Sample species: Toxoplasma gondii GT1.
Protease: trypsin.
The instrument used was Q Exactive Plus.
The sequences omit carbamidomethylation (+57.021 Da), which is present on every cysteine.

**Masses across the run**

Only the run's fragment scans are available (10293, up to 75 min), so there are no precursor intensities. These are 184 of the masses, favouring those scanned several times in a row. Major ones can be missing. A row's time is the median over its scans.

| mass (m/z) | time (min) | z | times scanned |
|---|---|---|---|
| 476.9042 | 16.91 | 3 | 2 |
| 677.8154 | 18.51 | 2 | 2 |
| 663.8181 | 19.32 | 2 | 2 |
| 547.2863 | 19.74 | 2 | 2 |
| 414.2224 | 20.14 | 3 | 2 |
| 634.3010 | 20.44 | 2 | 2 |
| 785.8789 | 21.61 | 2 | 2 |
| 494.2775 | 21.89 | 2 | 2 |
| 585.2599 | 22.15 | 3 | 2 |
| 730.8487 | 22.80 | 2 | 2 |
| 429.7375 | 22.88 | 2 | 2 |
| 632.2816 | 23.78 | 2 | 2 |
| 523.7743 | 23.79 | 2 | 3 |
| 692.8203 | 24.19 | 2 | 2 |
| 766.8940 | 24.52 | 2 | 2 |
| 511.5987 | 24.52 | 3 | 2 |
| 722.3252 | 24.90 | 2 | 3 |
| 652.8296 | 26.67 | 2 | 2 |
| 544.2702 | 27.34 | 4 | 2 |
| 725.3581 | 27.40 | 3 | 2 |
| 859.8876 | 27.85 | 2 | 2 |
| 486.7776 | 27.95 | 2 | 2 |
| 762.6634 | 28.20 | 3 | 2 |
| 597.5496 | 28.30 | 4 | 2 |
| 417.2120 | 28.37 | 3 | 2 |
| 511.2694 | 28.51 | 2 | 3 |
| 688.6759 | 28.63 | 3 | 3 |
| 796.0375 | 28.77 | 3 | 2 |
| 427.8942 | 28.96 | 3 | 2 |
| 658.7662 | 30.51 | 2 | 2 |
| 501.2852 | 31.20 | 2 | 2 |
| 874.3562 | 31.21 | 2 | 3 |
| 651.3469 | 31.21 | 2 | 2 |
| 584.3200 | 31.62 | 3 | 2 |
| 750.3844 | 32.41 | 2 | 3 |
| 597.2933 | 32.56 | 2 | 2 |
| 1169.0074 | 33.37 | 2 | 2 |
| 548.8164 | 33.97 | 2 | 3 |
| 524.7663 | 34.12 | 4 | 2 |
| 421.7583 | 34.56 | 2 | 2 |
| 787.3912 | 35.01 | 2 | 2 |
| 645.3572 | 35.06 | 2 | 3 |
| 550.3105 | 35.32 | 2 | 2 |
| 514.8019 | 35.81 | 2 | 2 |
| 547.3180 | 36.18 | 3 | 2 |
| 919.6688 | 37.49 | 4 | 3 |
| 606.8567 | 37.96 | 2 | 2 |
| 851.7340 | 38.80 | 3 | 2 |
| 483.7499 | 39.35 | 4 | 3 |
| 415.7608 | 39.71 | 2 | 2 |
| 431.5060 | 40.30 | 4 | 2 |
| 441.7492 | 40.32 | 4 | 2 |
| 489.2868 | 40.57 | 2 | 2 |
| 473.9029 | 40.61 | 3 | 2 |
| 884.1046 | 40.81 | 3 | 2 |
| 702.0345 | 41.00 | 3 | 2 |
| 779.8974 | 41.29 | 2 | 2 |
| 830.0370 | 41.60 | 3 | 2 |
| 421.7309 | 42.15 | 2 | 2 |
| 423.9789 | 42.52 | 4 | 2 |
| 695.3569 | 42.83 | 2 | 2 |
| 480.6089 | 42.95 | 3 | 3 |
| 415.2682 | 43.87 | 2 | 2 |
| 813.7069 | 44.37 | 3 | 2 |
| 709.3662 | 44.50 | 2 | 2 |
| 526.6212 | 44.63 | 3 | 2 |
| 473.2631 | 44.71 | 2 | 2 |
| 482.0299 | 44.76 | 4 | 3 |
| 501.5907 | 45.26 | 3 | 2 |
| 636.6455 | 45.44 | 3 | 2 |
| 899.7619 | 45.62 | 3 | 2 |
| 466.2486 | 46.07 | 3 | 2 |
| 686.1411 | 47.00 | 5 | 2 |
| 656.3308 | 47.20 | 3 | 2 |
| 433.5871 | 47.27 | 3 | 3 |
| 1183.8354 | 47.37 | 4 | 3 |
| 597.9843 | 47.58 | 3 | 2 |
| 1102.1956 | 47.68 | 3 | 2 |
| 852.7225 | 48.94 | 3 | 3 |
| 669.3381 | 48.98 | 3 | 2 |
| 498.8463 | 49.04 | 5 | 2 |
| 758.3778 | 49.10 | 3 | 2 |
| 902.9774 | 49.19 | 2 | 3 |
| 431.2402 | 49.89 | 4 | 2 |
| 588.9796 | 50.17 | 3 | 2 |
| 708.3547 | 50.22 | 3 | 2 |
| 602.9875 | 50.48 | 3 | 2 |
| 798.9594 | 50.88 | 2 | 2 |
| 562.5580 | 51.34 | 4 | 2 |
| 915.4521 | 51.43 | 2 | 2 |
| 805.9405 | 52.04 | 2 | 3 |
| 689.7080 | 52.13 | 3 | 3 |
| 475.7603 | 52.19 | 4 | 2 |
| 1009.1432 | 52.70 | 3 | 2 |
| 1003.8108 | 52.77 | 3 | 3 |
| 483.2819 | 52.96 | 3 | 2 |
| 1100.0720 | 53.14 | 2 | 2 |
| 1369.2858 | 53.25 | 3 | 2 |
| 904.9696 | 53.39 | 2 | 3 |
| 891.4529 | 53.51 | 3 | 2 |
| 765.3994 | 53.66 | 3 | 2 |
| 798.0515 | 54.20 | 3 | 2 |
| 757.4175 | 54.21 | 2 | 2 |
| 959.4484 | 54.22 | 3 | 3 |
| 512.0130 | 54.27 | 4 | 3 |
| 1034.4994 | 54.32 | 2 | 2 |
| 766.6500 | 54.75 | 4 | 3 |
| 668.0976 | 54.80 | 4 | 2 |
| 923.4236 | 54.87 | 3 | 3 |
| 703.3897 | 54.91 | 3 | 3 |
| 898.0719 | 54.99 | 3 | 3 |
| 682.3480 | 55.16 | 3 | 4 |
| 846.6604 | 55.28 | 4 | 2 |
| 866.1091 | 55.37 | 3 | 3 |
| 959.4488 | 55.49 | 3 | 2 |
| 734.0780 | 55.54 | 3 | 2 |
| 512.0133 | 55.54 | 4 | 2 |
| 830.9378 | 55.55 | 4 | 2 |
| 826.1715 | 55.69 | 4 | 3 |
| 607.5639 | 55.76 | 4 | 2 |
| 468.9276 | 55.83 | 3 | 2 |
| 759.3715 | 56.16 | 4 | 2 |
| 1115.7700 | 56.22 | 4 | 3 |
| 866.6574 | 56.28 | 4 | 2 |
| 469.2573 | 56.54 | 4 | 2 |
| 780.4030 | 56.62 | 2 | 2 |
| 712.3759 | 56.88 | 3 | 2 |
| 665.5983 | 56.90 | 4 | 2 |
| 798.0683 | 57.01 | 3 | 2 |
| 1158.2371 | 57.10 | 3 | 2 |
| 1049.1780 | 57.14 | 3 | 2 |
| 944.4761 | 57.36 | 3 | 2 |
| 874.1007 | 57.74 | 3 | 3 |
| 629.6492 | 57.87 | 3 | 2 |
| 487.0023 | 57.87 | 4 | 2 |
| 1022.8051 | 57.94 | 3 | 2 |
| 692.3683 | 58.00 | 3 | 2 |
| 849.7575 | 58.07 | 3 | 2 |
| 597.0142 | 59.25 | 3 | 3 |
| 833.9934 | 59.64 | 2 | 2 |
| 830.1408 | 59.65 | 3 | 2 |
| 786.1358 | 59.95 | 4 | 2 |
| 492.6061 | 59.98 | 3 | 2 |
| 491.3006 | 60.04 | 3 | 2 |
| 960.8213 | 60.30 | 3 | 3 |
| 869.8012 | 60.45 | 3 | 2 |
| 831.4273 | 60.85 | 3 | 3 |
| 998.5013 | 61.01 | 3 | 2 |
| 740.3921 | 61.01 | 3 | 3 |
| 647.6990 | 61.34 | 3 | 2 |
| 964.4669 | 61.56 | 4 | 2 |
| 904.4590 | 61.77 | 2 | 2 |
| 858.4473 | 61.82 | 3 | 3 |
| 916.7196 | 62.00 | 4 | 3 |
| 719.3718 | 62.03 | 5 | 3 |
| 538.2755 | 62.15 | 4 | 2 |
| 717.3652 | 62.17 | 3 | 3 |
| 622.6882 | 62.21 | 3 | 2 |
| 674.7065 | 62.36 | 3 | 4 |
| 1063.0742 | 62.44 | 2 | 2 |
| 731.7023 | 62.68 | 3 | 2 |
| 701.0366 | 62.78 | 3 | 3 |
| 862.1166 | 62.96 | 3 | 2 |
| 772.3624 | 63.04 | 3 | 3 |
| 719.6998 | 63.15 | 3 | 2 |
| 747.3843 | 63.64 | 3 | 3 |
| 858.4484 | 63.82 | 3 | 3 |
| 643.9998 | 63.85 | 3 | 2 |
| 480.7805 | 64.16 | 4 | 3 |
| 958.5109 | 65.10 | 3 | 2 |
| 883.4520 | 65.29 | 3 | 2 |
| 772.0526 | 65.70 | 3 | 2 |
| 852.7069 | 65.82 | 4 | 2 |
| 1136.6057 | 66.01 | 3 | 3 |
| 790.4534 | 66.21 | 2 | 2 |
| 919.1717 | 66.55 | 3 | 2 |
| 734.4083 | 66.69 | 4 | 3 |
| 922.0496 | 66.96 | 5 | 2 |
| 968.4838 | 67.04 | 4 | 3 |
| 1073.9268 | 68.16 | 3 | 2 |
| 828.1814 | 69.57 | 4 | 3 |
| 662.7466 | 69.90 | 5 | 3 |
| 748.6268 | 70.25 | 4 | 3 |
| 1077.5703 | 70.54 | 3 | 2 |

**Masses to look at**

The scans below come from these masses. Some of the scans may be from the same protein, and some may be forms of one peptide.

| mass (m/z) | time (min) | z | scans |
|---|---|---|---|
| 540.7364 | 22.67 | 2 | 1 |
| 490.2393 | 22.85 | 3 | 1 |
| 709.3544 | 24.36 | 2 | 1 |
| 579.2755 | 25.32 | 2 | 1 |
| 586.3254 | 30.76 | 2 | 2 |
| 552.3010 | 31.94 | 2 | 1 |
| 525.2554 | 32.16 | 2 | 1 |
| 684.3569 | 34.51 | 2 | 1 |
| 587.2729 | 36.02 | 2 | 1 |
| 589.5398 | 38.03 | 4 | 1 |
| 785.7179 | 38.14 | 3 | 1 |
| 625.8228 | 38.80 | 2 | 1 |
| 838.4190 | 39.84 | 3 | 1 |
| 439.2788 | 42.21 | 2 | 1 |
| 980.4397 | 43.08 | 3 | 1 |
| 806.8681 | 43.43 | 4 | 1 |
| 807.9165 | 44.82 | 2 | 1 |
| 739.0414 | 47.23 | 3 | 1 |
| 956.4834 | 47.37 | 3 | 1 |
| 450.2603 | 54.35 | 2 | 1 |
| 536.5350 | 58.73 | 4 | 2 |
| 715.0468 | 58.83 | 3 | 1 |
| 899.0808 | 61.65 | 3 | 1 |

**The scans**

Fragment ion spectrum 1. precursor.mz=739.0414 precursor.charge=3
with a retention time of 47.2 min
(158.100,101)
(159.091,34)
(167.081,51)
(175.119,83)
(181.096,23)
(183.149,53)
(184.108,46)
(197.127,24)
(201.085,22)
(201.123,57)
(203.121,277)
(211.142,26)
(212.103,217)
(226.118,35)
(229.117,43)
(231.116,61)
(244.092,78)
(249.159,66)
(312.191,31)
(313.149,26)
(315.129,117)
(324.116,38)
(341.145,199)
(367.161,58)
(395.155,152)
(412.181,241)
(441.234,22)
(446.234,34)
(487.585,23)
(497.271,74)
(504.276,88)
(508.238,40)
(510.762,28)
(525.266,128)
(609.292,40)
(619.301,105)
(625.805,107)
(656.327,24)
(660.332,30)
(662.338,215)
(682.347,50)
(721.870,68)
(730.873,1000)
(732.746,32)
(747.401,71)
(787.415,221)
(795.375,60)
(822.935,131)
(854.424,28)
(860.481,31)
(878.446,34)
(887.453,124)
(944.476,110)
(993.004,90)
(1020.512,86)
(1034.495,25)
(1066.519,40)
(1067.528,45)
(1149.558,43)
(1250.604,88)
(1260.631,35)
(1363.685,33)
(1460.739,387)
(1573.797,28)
Identified fragments:
mz,ion
175.119,y1
504.276,y4
619.301,y5
747.401,y6
860.481,y7
1020.512,y8
510.762,y8++
1149.558,y9
1250.604,y10
625.805,y10++
1363.685,y11
682.347,y11++
1460.739,y12
730.873,y12++
787.415,y13++
822.935,y14++
887.453,y15++
944.476,y16++
993.004,y17++
662.338,y17+++
231.116,b2
721.870,y12-H2O++
878.446,y15-H2O++
203.121,a2
183.149,internal LP-CO
184.108,internal PN-CO
197.127,internal VP
201.085,internal EA
201.123,internal TV
211.142,internal LP
212.103,internal PN
229.117,internal VE
244.092,internal NE
312.191,internal PLT
315.129,internal NEA
341.145,internal PNE
412.181,internal PNEA
441.234,internal PLTE
525.266,internal PNEAL
Top candidate: MVPNEALPLTECLKDTVER
Confidence: 99%

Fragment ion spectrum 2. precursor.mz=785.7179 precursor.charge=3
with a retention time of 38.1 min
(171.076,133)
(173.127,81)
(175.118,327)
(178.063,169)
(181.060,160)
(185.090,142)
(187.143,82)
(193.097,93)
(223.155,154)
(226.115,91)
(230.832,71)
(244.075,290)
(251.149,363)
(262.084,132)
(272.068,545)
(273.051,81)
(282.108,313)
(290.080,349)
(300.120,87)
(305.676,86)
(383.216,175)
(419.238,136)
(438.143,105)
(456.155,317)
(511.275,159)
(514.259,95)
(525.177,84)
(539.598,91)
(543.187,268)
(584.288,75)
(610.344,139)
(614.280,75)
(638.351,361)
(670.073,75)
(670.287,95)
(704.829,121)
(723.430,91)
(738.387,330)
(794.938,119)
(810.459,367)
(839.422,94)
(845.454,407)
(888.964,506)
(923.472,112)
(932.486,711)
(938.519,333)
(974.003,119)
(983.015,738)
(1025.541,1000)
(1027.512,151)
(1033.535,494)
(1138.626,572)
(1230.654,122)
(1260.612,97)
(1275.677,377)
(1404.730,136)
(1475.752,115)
Identified fragments:
mz,ion
175.118,y1
383.216,y3
511.275,y4
610.344,y5
305.676,y5++
723.430,y6
810.459,y7
938.519,y9
1025.541,y10
1138.626,y11
1275.677,y12
638.351,y12++
1404.730,y13
1475.752,y14
738.387,y14++
794.938,y15++
845.454,y16++
888.964,y17++
932.486,y18++
983.015,y19++
1033.535,y20++
290.080,b2
923.472,y18-H2O++
974.003,y19-H2O++
272.068,b2-H2O
262.084,a2
223.155,internal HL-CO
251.149,internal HL
Top candidate: ECTTSSTLAEHLSGASLVQHAR
Confidence: 99%

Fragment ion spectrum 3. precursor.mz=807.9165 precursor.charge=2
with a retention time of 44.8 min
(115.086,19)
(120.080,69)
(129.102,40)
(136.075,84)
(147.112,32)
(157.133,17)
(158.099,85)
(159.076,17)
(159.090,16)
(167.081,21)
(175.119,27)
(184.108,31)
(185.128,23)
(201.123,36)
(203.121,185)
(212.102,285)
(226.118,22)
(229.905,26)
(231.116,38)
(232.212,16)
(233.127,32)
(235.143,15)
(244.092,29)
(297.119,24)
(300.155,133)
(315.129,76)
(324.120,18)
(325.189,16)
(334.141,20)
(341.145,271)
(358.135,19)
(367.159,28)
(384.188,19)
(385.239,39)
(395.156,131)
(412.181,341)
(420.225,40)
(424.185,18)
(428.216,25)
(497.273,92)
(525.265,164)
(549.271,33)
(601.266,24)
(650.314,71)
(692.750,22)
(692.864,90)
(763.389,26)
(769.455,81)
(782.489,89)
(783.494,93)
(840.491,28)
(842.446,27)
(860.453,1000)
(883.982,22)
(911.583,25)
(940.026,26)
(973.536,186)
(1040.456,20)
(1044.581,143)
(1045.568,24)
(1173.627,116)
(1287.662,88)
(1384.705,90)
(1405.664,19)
Compared with scan 1, this peptide measures about 600.28 Da lighter. Recurring here: scan 1's b2. Shifted by that mass: that scan's y6 to 147.112 (y1 here), y8 to 420.225 (y3 here), y9 to 549.271 (y4 here), y10 to 650.314 (y5 here), y11 to 763.389 (y6 here).
Identified fragments:
mz,ion
147.112,y1
420.225,y3
549.271,y4
650.314,y5
763.389,y6
860.453,y7
973.536,y8
1044.581,y9
1173.627,y10
1287.662,y11
1384.705,y12
692.864,y12++
231.116,b2
129.102,y1-H2O
842.446,y7-H2O
203.121,a2
157.133,internal AL-CO
184.108,internal PN-CO
185.128,internal AL
212.102,internal PN
244.092,internal NE
297.119,internal NEA-H2O
315.129,internal NEA
341.145,internal PNE
412.181,internal PNEA
428.216,internal NEAL
525.265,internal PNEAL
601.266,internal PLTEC
Top candidate: MVPNEALPLTECLK
Confidence: 99%

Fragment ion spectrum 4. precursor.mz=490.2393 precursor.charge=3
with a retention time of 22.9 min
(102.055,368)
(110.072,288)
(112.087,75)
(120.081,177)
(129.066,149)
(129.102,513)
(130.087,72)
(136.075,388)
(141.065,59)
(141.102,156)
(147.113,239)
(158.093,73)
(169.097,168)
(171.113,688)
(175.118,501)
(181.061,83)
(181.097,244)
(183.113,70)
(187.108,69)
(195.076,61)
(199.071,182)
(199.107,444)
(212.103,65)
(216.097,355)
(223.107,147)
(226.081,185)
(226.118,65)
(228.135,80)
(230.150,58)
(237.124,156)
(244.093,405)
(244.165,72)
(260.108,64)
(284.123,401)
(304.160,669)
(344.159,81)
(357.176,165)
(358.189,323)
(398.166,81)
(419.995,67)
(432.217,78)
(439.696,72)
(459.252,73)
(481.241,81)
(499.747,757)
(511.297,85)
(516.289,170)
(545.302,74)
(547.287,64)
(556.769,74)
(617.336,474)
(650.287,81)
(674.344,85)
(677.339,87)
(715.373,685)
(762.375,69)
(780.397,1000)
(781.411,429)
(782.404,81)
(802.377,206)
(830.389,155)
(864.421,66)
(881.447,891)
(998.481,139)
Identified fragments:
mz,ion
175.118,y1
304.160,y2
547.287,y4
715.373,y6
358.189,y6++
998.481,y9
499.747,y9++
556.769,y10++
244.093,b2
357.176,b3
158.093,y1-NH3
226.081,b2-H2O
216.097,a2
284.123,internal PAD
398.166,internal NPAD
102.055,E immonium
112.087,R-NH3 immonium
Top candidate: NELNPADPAKDER
Confidence: 99%

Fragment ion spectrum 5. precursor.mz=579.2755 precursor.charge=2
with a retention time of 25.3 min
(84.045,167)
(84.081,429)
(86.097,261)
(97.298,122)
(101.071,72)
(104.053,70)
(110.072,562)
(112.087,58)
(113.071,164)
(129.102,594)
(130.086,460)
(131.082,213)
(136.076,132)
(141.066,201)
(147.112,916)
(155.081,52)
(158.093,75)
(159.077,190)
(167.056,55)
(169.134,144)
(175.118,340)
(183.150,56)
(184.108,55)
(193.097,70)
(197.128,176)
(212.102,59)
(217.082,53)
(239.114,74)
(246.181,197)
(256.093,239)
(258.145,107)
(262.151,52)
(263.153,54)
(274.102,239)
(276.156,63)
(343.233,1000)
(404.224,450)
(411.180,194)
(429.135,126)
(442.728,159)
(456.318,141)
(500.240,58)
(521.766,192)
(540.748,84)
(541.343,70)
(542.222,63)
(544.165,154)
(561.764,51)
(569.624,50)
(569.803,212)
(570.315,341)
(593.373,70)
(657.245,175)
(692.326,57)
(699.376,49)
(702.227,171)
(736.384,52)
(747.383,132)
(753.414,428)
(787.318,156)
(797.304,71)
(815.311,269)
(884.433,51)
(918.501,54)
Identified fragments:
mz,ion
147.112,y1
246.181,y2
343.233,y3
456.318,y4
593.373,y5
753.414,y6
884.433,y7
442.728,y7++
500.240,y8++
159.077,b2
274.102,b3
702.227,b6
815.311,b7
129.102,y1-H2O
130.086,y1-NH3
736.384,y6-NH3
141.066,b2-H2O
256.093,b3-H2O
797.304,b7-H2O
131.082,a2
787.318,a7
169.134,internal PV-CO
197.128,internal PV
217.082,internal TD
411.180,internal CHI
429.135,internal MCH
542.222,internal MCHI
544.165,internal DMCH
84.081,K-NH3 immonium
86.097,L/I immonium
104.053,M immonium
110.072,H immonium
Top candidate: GTDMCHIPVK
Confidence: 99%

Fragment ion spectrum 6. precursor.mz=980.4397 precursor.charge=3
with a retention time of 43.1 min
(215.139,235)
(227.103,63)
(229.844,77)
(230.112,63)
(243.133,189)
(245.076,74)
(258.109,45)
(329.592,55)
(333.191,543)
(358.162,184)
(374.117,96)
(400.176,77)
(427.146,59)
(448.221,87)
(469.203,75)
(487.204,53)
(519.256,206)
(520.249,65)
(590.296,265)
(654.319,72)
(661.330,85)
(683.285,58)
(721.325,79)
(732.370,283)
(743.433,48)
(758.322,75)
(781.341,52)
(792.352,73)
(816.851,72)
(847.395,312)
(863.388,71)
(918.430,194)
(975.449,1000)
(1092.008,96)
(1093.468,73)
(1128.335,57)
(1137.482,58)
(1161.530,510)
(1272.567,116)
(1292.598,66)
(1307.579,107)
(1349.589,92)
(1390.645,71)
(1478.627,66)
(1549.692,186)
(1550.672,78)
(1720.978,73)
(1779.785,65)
Identified fragments:
mz,ion
333.191,y2
448.221,y3
519.256,y4
590.296,y5
661.330,y6
732.370,y7
847.395,y8
918.430,y9
975.449,y10
1161.530,y11
1390.645,y13
243.133,b2
358.162,b3
487.204,b4
758.322,b7
1093.468,b10
1292.598,b12
1478.627,b14
1549.692,b15
1272.567,y12-NH3
816.851,b16-H2O++
215.139,a2
230.112,internal TQ
245.076,internal ED
258.109,internal ADA
374.117,internal EDE
Top candidate: LEDEEAAPHTAQADATQWGADAAAADWK
Confidence: 99%

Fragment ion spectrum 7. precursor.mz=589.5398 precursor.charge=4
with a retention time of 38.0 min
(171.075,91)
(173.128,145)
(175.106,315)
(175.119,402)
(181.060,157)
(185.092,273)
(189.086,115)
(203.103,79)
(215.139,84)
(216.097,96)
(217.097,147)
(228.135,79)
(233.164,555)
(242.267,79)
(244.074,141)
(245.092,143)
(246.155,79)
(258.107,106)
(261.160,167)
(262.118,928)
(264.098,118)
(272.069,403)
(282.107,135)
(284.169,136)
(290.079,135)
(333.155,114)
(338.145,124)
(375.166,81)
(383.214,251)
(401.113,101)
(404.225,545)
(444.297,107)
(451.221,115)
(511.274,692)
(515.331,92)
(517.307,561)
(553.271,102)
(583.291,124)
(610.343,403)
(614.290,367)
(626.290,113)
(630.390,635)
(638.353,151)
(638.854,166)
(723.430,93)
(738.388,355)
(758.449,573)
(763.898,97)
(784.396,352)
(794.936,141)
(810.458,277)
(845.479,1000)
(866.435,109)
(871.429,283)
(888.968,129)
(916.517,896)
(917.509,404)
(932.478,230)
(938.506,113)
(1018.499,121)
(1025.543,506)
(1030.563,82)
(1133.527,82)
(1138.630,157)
Same neutral mass as scan 2, in a different charge state and at about the same time. Shared peaks include scan 2's y9, y10, y11, y12++, y14++, y15++, y17++ and y18++.
Identified fragments:
mz,ion
175.119,y1
246.155,y2
383.214,y3
511.274,y4
610.343,y5
723.430,y6
810.458,y7
938.506,y9
1025.543,y10
1138.630,y11
638.353,y12++
738.388,y14++
794.936,y15++
888.968,y17++
932.478,y18++
290.079,b2
272.069,b2-H2O
216.097,internal SGA
338.145,internal AEH
638.854,y12++ M+1
Top candidate: ECTTSSTLAEHLSGASLVQHAR
Confidence: 99%

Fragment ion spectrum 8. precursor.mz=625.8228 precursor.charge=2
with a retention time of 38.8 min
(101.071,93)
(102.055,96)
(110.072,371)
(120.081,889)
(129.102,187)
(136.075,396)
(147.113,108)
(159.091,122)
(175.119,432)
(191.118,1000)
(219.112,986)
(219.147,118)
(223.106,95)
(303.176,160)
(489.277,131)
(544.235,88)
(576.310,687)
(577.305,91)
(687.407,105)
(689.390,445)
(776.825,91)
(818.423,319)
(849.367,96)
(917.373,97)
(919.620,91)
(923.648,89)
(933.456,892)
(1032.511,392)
Identified fragments:
mz,ion
175.119,y1
303.176,y2
489.277,y4
576.310,y5
689.390,y6
818.423,y7
933.456,y8
219.112,b2
544.235,b5-H2O
191.118,a2
101.071,Q immonium
102.055,E immonium
120.081,F immonium
Top candidate: AFVDELSSVQR
Confidence: 99%

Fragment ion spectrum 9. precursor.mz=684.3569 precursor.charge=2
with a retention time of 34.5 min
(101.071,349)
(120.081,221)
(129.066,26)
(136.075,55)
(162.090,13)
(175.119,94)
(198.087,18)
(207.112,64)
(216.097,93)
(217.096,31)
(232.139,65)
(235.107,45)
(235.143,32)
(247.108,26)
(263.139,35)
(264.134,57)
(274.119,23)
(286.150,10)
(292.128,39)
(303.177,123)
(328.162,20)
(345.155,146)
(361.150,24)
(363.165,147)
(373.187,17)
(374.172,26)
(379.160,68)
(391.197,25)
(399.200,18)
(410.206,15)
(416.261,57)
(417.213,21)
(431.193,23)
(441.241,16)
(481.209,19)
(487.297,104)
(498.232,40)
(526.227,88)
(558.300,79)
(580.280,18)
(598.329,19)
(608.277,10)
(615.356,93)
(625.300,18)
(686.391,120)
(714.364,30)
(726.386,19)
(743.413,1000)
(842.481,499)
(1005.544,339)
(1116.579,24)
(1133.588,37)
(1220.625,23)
Identified fragments:
mz,ion
175.119,y1
232.139,y2
303.177,y3
416.261,y4
487.297,y5
615.356,y6
686.391,y7
743.413,y8
842.481,y9
1005.544,y10
1220.625,y12
235.107,b2
363.165,b3
526.227,b4
625.300,b5
286.150,y3-NH3
598.329,y6-NH3
726.386,y8-NH3
1116.579,y11-NH3
217.096,b2-H2O
345.155,b3-H2O
207.112,a2
498.232,a4
129.066,internal GA
198.087,internal SQ-H2O
216.097,internal SQ
235.143,internal YV-CO
263.139,internal YV
264.134,internal QY-CO
292.128,internal QY
328.162,internal GAQA
361.150,internal SQY-H2O
379.160,internal SQY
391.197,internal QYV
101.071,Q immonium
120.081,F immonium
136.075,Y immonium
Top candidate: FSQYVGAQAIAGR
Confidence: 99%

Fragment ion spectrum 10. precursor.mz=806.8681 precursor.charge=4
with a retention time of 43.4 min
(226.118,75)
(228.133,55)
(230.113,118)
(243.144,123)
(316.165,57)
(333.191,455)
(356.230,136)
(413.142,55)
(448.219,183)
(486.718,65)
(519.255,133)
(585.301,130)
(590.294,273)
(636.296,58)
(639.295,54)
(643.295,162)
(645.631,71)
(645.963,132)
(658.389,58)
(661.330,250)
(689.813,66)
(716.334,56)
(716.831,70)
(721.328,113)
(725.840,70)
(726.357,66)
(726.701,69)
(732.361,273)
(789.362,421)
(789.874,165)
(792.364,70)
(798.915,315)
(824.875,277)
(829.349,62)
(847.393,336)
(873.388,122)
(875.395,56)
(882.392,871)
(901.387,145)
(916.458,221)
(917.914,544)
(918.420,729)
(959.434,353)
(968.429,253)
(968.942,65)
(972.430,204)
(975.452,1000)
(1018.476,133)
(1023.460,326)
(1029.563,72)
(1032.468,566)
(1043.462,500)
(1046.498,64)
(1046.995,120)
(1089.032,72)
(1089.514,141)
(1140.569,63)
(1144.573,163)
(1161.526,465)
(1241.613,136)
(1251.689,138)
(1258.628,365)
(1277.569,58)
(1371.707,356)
Compared with scan 6, this peptide measures about 285.15 Da heavier. Shared peaks include that scan's y4, y5, y6, y7, y8, y9, y10 and y11. Moved by the same mass: that scan's b3 to 643.295 (b5 here), b7 to 1043.462 (b9 here).
Identified fragments:
mz,ion
333.191,y2
448.219,y3
519.255,y4
590.294,y5
661.330,y6
732.361,y7
847.393,y8
918.420,y9
975.452,y10
1161.526,y11
643.295,b5
901.387,b7
972.430,b8
486.718,b8++
1043.462,b9
1277.569,b11
639.295,b11++
689.813,b12++
789.362,b14++
824.875,b15++
882.392,b16++
917.914,b17++
968.429,b18++
645.963,b18+++
1032.468,b19++
316.165,y2-NH3
636.296,y12-H2O++
716.334,b13-H2O++
716.831,b13-NH3++
873.388,b16-H2O++
959.434,b18-H2O++
1023.460,b19-H2O++
230.113,internal TQ
Top candidate: ERLEDEEAAPHTAQADATQWGADAAAADWK
Confidence: 99%

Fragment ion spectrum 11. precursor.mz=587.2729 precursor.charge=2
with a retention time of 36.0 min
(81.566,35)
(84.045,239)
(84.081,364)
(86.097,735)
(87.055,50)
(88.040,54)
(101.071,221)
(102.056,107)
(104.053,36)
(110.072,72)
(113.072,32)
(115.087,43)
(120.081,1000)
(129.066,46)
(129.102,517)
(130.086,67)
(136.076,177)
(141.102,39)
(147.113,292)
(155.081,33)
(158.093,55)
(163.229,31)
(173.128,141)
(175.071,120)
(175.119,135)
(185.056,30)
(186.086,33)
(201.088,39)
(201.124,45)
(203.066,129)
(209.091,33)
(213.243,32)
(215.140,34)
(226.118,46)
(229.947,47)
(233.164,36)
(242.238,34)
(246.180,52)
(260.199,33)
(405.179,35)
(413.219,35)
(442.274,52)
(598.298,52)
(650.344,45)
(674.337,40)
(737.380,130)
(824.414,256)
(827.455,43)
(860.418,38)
Identified fragments:
mz,ion
147.113,y1
246.180,y2
650.344,y5
737.380,y6
824.414,y7
203.066,b2
129.102,y1-H2O
130.086,y1-NH3
185.056,b2-H2O
88.040,a1
175.071,a2
84.045,E-H2O immonium
84.081,K-NH3 immonium
101.071,Q immonium
102.056,E immonium
120.081,F immonium
Top candidate: DSFSSFQEVK
Confidence: 99%

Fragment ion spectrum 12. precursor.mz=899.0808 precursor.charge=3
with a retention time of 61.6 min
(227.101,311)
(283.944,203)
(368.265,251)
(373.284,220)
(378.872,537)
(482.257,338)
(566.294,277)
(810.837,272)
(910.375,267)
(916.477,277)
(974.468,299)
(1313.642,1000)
Identified fragments:
mz,ion
482.257,y4
974.468,y8
1313.642,y11
Top candidate: SVTFACGDNETLSPELFDMVFSTK
Confidence: 60%

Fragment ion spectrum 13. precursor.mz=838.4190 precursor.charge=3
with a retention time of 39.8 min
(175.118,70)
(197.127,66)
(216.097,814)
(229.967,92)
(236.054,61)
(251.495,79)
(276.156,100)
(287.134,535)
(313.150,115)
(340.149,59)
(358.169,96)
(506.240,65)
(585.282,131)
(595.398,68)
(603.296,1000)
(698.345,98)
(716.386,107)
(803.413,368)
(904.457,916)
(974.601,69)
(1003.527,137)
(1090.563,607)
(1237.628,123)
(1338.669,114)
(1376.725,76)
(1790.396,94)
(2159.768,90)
Identified fragments:
mz,ion
276.156,y2
506.240,y4
603.296,y5
716.386,y6
803.413,y7
904.457,y8
1003.527,y9
1090.563,y10
1237.628,y11
1338.669,y12
216.097,b2
287.134,b3
358.169,b4
585.282,y5-H2O
Top candidate: TNAADDKKPAYTFSVTSLPTEEK
Confidence: 99%

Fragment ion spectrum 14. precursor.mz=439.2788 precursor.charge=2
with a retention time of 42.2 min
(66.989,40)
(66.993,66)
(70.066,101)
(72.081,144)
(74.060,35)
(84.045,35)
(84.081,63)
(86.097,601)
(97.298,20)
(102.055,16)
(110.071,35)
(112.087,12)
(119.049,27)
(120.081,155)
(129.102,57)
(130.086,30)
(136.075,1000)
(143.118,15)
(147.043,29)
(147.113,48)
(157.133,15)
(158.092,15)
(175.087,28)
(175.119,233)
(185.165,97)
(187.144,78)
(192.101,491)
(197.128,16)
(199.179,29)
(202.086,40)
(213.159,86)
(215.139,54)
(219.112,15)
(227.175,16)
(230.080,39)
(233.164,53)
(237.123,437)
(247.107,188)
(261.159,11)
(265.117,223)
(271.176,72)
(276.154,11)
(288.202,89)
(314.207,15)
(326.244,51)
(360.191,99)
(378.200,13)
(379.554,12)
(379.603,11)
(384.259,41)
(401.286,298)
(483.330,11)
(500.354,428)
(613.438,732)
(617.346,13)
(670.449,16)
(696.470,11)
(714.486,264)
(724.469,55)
Identified fragments:
mz,ion
175.119,y1
288.202,y2
401.286,y3
500.354,y4
613.438,y5
714.486,y6
265.117,b2
378.200,b3
158.092,y1-NH3
271.176,y2-NH3
384.259,y3-NH3
483.330,y4-NH3
696.470,y6-H2O
247.107,b2-H2O
360.191,b3-H2O
237.123,a2
185.165,internal LV-CO
187.144,internal TL-CO
197.128,internal TL-H2O
199.179,internal LI-CO
213.159,internal LV
215.139,internal TL
227.175,internal LI
314.207,internal TLV
326.244,internal LVL
72.081,V immonium
74.060,T immonium
86.097,L/I immonium
112.087,R-NH3 immonium
136.075,Y immonium
Top candidate: YTLVLIR
Confidence: 99%

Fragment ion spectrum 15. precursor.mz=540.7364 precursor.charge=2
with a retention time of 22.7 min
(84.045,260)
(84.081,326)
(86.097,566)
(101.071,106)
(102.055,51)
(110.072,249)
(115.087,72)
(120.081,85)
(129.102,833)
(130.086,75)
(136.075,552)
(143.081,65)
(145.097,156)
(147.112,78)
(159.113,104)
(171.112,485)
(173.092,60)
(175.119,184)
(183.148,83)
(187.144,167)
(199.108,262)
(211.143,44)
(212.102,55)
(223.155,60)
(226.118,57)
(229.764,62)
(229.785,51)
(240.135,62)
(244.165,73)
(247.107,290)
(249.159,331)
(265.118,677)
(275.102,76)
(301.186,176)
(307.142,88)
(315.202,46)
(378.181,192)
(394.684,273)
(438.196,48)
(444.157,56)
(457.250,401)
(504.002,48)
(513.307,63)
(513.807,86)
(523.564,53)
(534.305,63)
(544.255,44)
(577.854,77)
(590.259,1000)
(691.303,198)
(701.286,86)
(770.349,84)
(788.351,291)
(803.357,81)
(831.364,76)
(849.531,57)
Identified fragments:
mz,ion
147.112,y1
307.142,y2
378.181,y3
247.107,y4++
590.259,y5
691.303,y6
788.351,y7
394.684,y7++
129.102,y1-H2O
130.086,y1-NH3
770.349,y7-H2O
275.102,b2-H2O
102.055,a1
265.118,a2
444.157,internal PDAC
84.045,E-H2O immonium
84.081,K-NH3 immonium
136.075,Y immonium
Top candidate: EYPTPDACK
Confidence: 99%

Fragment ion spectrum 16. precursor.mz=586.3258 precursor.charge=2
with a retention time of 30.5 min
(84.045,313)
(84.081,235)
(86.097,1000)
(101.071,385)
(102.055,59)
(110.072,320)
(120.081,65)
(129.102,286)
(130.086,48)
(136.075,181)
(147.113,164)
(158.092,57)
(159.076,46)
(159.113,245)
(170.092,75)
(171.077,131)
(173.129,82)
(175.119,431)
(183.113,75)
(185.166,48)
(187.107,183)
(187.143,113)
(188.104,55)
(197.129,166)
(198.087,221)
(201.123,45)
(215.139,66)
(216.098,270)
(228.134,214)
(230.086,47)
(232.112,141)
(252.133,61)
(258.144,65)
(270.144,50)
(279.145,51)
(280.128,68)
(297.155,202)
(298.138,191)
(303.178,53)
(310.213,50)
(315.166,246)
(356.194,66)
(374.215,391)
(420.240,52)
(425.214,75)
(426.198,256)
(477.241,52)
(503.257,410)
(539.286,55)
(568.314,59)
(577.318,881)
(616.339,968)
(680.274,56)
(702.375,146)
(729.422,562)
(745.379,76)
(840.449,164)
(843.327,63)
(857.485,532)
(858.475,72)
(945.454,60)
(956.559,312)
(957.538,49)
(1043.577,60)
Identified fragments:
mz,ion
175.119,y1
303.178,y2
374.215,y3
503.257,y4
616.339,y5
729.422,y6
857.485,y7
956.559,y8
1043.577,y9
216.098,b2
315.166,b3
158.092,y1-NH3
420.240,y7-H2O++
198.087,b2-H2O
297.155,b3-H2O
298.138,b3-NH3
425.214,b4-H2O
426.198,b4-NH3
539.286,b5-NH3
101.071,a1
188.104,a2
577.318,precursor-H2O++
159.113,internal SV-CO
187.107,internal SV
228.134,internal VQ
84.045,E-H2O immonium
86.097,L/I immonium
102.055,E immonium
Top candidate: QSVQILEAQR
Confidence: 99%

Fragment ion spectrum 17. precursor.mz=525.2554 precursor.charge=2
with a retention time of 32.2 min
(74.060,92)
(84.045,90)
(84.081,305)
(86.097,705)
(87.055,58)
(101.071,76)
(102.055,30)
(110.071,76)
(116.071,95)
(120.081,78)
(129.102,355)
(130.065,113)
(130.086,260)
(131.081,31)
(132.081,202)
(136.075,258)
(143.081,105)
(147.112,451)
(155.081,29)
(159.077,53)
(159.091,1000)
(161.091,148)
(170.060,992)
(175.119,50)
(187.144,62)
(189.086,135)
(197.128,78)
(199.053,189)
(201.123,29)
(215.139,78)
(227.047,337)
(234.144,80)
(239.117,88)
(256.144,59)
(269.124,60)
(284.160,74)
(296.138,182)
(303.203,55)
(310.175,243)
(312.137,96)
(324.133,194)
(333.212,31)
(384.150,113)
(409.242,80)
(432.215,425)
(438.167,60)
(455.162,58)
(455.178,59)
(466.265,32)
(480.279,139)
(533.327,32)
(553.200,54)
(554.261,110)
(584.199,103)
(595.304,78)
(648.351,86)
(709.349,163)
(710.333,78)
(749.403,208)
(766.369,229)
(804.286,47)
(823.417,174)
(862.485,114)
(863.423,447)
Identified fragments:
mz,ion
147.112,y1
310.175,y2
409.242,y3
480.279,y4
595.304,y5
709.349,y6
766.369,y7
863.423,y8
432.215,y8++
129.102,y1-H2O
130.086,y1-NH3
553.200,b5-NH3
256.144,a2
269.124,internal PGN
384.150,internal PGND
84.081,K-NH3 immonium
87.055,N immonium
136.075,Y immonium
159.091,W immonium
Top candidate: WPGNDAVYK
Confidence: 99%
Probably mixed in: STLTDSLVSK (2+), giving b2 189.086, y2 234.144, y3 333.212, y5 533.327, y6 648.351, y7 749.403, y8 862.485

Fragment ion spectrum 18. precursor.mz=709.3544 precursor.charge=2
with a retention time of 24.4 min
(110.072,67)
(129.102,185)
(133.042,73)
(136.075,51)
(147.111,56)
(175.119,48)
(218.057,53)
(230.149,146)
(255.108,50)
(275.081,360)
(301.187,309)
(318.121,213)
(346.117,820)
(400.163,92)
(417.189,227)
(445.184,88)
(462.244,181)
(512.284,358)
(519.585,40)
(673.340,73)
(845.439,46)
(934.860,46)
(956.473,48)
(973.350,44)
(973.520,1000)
Identified fragments:
mz,ion
147.111,y1
301.187,y3
512.284,y5
973.520,y9
218.057,b2
275.081,b3
346.117,b4
445.184,b5
129.102,y1-H2O
133.042,a1
318.121,a4
417.189,a5
462.244,internal PNLH
673.340,internal PNLHPN
110.072,H immonium
Top candidate: CGGAVPNLHPNPGK
Confidence: 99%

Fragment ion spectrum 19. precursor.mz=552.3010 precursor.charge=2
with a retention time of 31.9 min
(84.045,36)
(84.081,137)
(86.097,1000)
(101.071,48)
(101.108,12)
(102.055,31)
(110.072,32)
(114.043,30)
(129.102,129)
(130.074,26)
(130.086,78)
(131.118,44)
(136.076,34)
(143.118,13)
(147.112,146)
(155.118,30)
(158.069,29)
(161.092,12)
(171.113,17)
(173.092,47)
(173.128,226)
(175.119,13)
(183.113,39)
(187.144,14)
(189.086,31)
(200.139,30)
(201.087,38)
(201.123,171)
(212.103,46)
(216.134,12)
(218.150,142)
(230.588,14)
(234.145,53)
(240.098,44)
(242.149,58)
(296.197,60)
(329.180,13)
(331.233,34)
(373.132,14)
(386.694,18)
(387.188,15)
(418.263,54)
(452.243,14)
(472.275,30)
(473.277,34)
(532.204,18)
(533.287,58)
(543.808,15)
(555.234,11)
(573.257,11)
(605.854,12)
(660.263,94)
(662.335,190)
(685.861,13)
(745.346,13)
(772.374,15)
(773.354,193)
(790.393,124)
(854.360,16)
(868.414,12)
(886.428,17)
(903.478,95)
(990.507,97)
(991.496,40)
Identified fragments:
mz,ion
147.112,y1
218.150,y2
331.233,y3
418.263,y4
533.287,y5
662.335,y6
790.393,y7
903.478,y8
452.243,y8++
990.507,y9
201.123,b2
129.102,y1-H2O
130.086,y1-NH3
200.139,y2-H2O
772.374,y7-H2O
386.694,y7-H2O++
387.188,y7-NH3++
183.113,b2-H2O
296.197,b3-H2O
173.128,a2
242.149,internal LQ
329.180,internal SLQ
373.132,internal QED
84.045,E-H2O immonium
84.081,K-NH3 immonium
86.097,L/I immonium
101.071,Q immonium
101.108,K immonium
102.055,E immonium
Top candidate: LSLQEDSIAK
Confidence: 99%

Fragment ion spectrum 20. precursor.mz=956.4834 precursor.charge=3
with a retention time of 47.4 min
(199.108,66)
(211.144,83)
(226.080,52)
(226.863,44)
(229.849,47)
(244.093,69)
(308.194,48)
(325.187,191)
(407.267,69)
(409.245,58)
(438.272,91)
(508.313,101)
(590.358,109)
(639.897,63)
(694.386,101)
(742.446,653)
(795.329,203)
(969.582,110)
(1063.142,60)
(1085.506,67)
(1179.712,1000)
Identified fragments:
mz,ion
742.446,y7
969.582,y9
1179.712,y11
590.358,y11++
639.897,y12++
199.108,b2
409.245,b4
508.313,b5
211.144,internal PI
226.080,internal EN-H2O
244.093,internal EN
325.187,internal PLN
407.267,internal PPIV
438.272,internal PLNI
Top candidate: TPPIVCENSSCTNEVPLNIPNATLVK
Confidence: 90%

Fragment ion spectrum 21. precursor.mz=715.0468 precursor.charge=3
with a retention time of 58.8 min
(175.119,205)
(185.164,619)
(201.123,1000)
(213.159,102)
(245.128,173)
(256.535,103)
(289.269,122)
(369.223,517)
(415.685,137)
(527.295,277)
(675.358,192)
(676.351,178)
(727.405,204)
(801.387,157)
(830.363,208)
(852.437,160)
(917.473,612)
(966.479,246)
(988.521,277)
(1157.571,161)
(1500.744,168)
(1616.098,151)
Identified fragments:
mz,ion
175.119,y1
917.473,y8
988.521,y9
1500.744,y13
213.159,b2
185.164,a2
830.363,internal PFWFDH
Top candidate: VLPFWFDHIAPSIMEGKR
Confidence: 90%

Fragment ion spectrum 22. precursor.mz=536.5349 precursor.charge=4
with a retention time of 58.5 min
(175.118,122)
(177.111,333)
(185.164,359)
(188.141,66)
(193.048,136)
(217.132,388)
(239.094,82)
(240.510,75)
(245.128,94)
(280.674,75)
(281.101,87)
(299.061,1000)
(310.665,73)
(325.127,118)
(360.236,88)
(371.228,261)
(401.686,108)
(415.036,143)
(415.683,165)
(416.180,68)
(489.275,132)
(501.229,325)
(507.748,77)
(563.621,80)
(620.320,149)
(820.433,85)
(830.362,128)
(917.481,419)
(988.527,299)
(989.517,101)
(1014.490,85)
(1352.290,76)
Same neutral mass as scan 21, at another charge and at about the same time. Recurring here: scan 21's y1, y8 and y9.
Identified fragments:
mz,ion
175.118,y1
360.236,y3
489.275,y4
620.320,y5
310.665,y5++
820.433,y7
917.481,y8
988.527,y9
185.164,a2
830.362,internal PFWFDH
Top candidate: VLPFWFDHIAPSIMEGKR
Confidence: 90%

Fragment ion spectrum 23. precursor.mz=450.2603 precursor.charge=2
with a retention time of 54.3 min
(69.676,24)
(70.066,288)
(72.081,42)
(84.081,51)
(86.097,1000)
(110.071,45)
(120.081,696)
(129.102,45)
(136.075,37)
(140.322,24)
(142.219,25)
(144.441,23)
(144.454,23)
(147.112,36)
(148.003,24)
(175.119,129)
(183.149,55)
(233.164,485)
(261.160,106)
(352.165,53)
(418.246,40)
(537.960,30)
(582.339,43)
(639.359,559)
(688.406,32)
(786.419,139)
Identified fragments:
mz,ion
175.119,y1
582.339,y4
639.359,y5
786.419,y6
261.160,b2
418.246,y3-NH3
233.164,a2
352.165,internal FGF
86.097,L/I immonium
120.081,F immonium
Top candidate: LFGFFLR
Confidence: 95%

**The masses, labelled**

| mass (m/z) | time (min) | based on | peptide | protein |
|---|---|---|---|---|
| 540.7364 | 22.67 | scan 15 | EYPTPDACK | SAG-related sequence SRS20A (S7UNS7) |
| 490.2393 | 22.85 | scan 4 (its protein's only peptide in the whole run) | NELNPADPAKDER | Protein phosphatase methylesterase 1 (A0A125YPW7) (rests on one peptide) |
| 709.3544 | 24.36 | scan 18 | CGGAVPNLHPNPGK | SAG-related sequence SRS20A (S7UNS7) |
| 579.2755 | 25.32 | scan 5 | GTDMCHIPVK | Phosphoglycerate mutase (S7UKZ1) |
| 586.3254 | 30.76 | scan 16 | QSVQILEAQR | LETM1 family protein (S7UPG6) |
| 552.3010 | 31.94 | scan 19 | LSLQEDSIAK | Small ribosomal subunit protein uS2 (Q8MPF7) |
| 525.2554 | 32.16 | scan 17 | WPGNDAVYK | Phosphoglycerate mutase (S7UKZ1) |
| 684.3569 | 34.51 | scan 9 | FSQYVGAQAIAGR | Small ribosomal subunit protein uS2 (Q8MPF7) |
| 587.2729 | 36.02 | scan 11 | DSFSSFQEVK | Transporter (S7UFY6) |
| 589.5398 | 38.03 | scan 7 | ECTTSSTLAEHLSGASLVQHAR | SAG-related sequence SRS20A (S7UNS7) |
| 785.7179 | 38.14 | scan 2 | ECTTSSTLAEHLSGASLVQHAR | SAG-related sequence SRS20A (S7UNS7) |
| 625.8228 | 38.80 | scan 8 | AFVDELSSVQR | LETM1 family protein (S7UPG6) |
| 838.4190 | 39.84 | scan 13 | TNAADDKKPAYTFSVTSLPTEEK | SAG-related sequence SRS20A (S7UNS7) |
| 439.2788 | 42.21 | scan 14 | YTLVLIR | Phosphoglycerate mutase (S7UKZ1) |
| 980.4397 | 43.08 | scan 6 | LEDEEAAPHTAQADATQWGADAAAADWK | Small ribosomal subunit protein uS2 (Q8MPF7) |
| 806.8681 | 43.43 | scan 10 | ERLEDEEAAPHTAQADATQWGADAAAADWK | Small ribosomal subunit protein uS2 (Q8MPF7) |
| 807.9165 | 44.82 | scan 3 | MVPNEALPLTECLK | Phosphoglycerate mutase (S7UKZ1) |
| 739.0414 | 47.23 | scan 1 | MVPNEALPLTECLKDTVER | Phosphoglycerate mutase (S7UKZ1) |
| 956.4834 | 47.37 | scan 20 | TPPIVCENSSCTNEVPLNIPNATLVK | SAG-related sequence SRS20A (S7UNS7) |
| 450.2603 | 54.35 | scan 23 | LFGFFLR | Transporter (S7UFY6) |
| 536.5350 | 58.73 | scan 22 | VLPFWFDHIAPSIMEGKR | Phosphoglycerate mutase (S7UKZ1) |
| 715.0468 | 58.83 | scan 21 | VLPFWFDHIAPSIMEGKR | Phosphoglycerate mutase (S7UKZ1) |
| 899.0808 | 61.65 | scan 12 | SVTFACGDNETLSPELFDMVFSTK (uncertain) | SAG-related sequence SRS20A (S7UNS7), if the peptide is right |

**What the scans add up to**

- Scans 1, 3, 5, 14, 17, 21 and 22: 6 peptides of Phosphoglycerate mutase (TGGT1_297060, S7UKZ1). These scans cover residues 93-99, 162-171 and 222-267 of its 339 residues.
- Scans 2, 7, 13, 15, 18 and 20: 5 peptides of SAG-related sequence SRS20A (TGGT1_285870, S7UNS7). These scans cover residues 63-102, 167-175 and 213-257 of its 328 residues. Scan 12 may belong here too.
- Scans 6, 9, 10 and 19: 4 peptides of Small ribosomal subunit protein uS2 (Q8MPF7). These scans cover residues 9-18, 91-103 and 216-245 of its 287 residues.
- Scans 8 and 16: 2 peptides of LETM1 family protein (TGGT1_288400, S7UPG6). These scans cover residues 727-736 and 857-867 of its 1101 residues.
- Scans 11 and 23: 2 peptides of Transporter (TGGT1_220600, S7UFY6). These scans cover residues 49-55 and 328-337 of its 755 residues.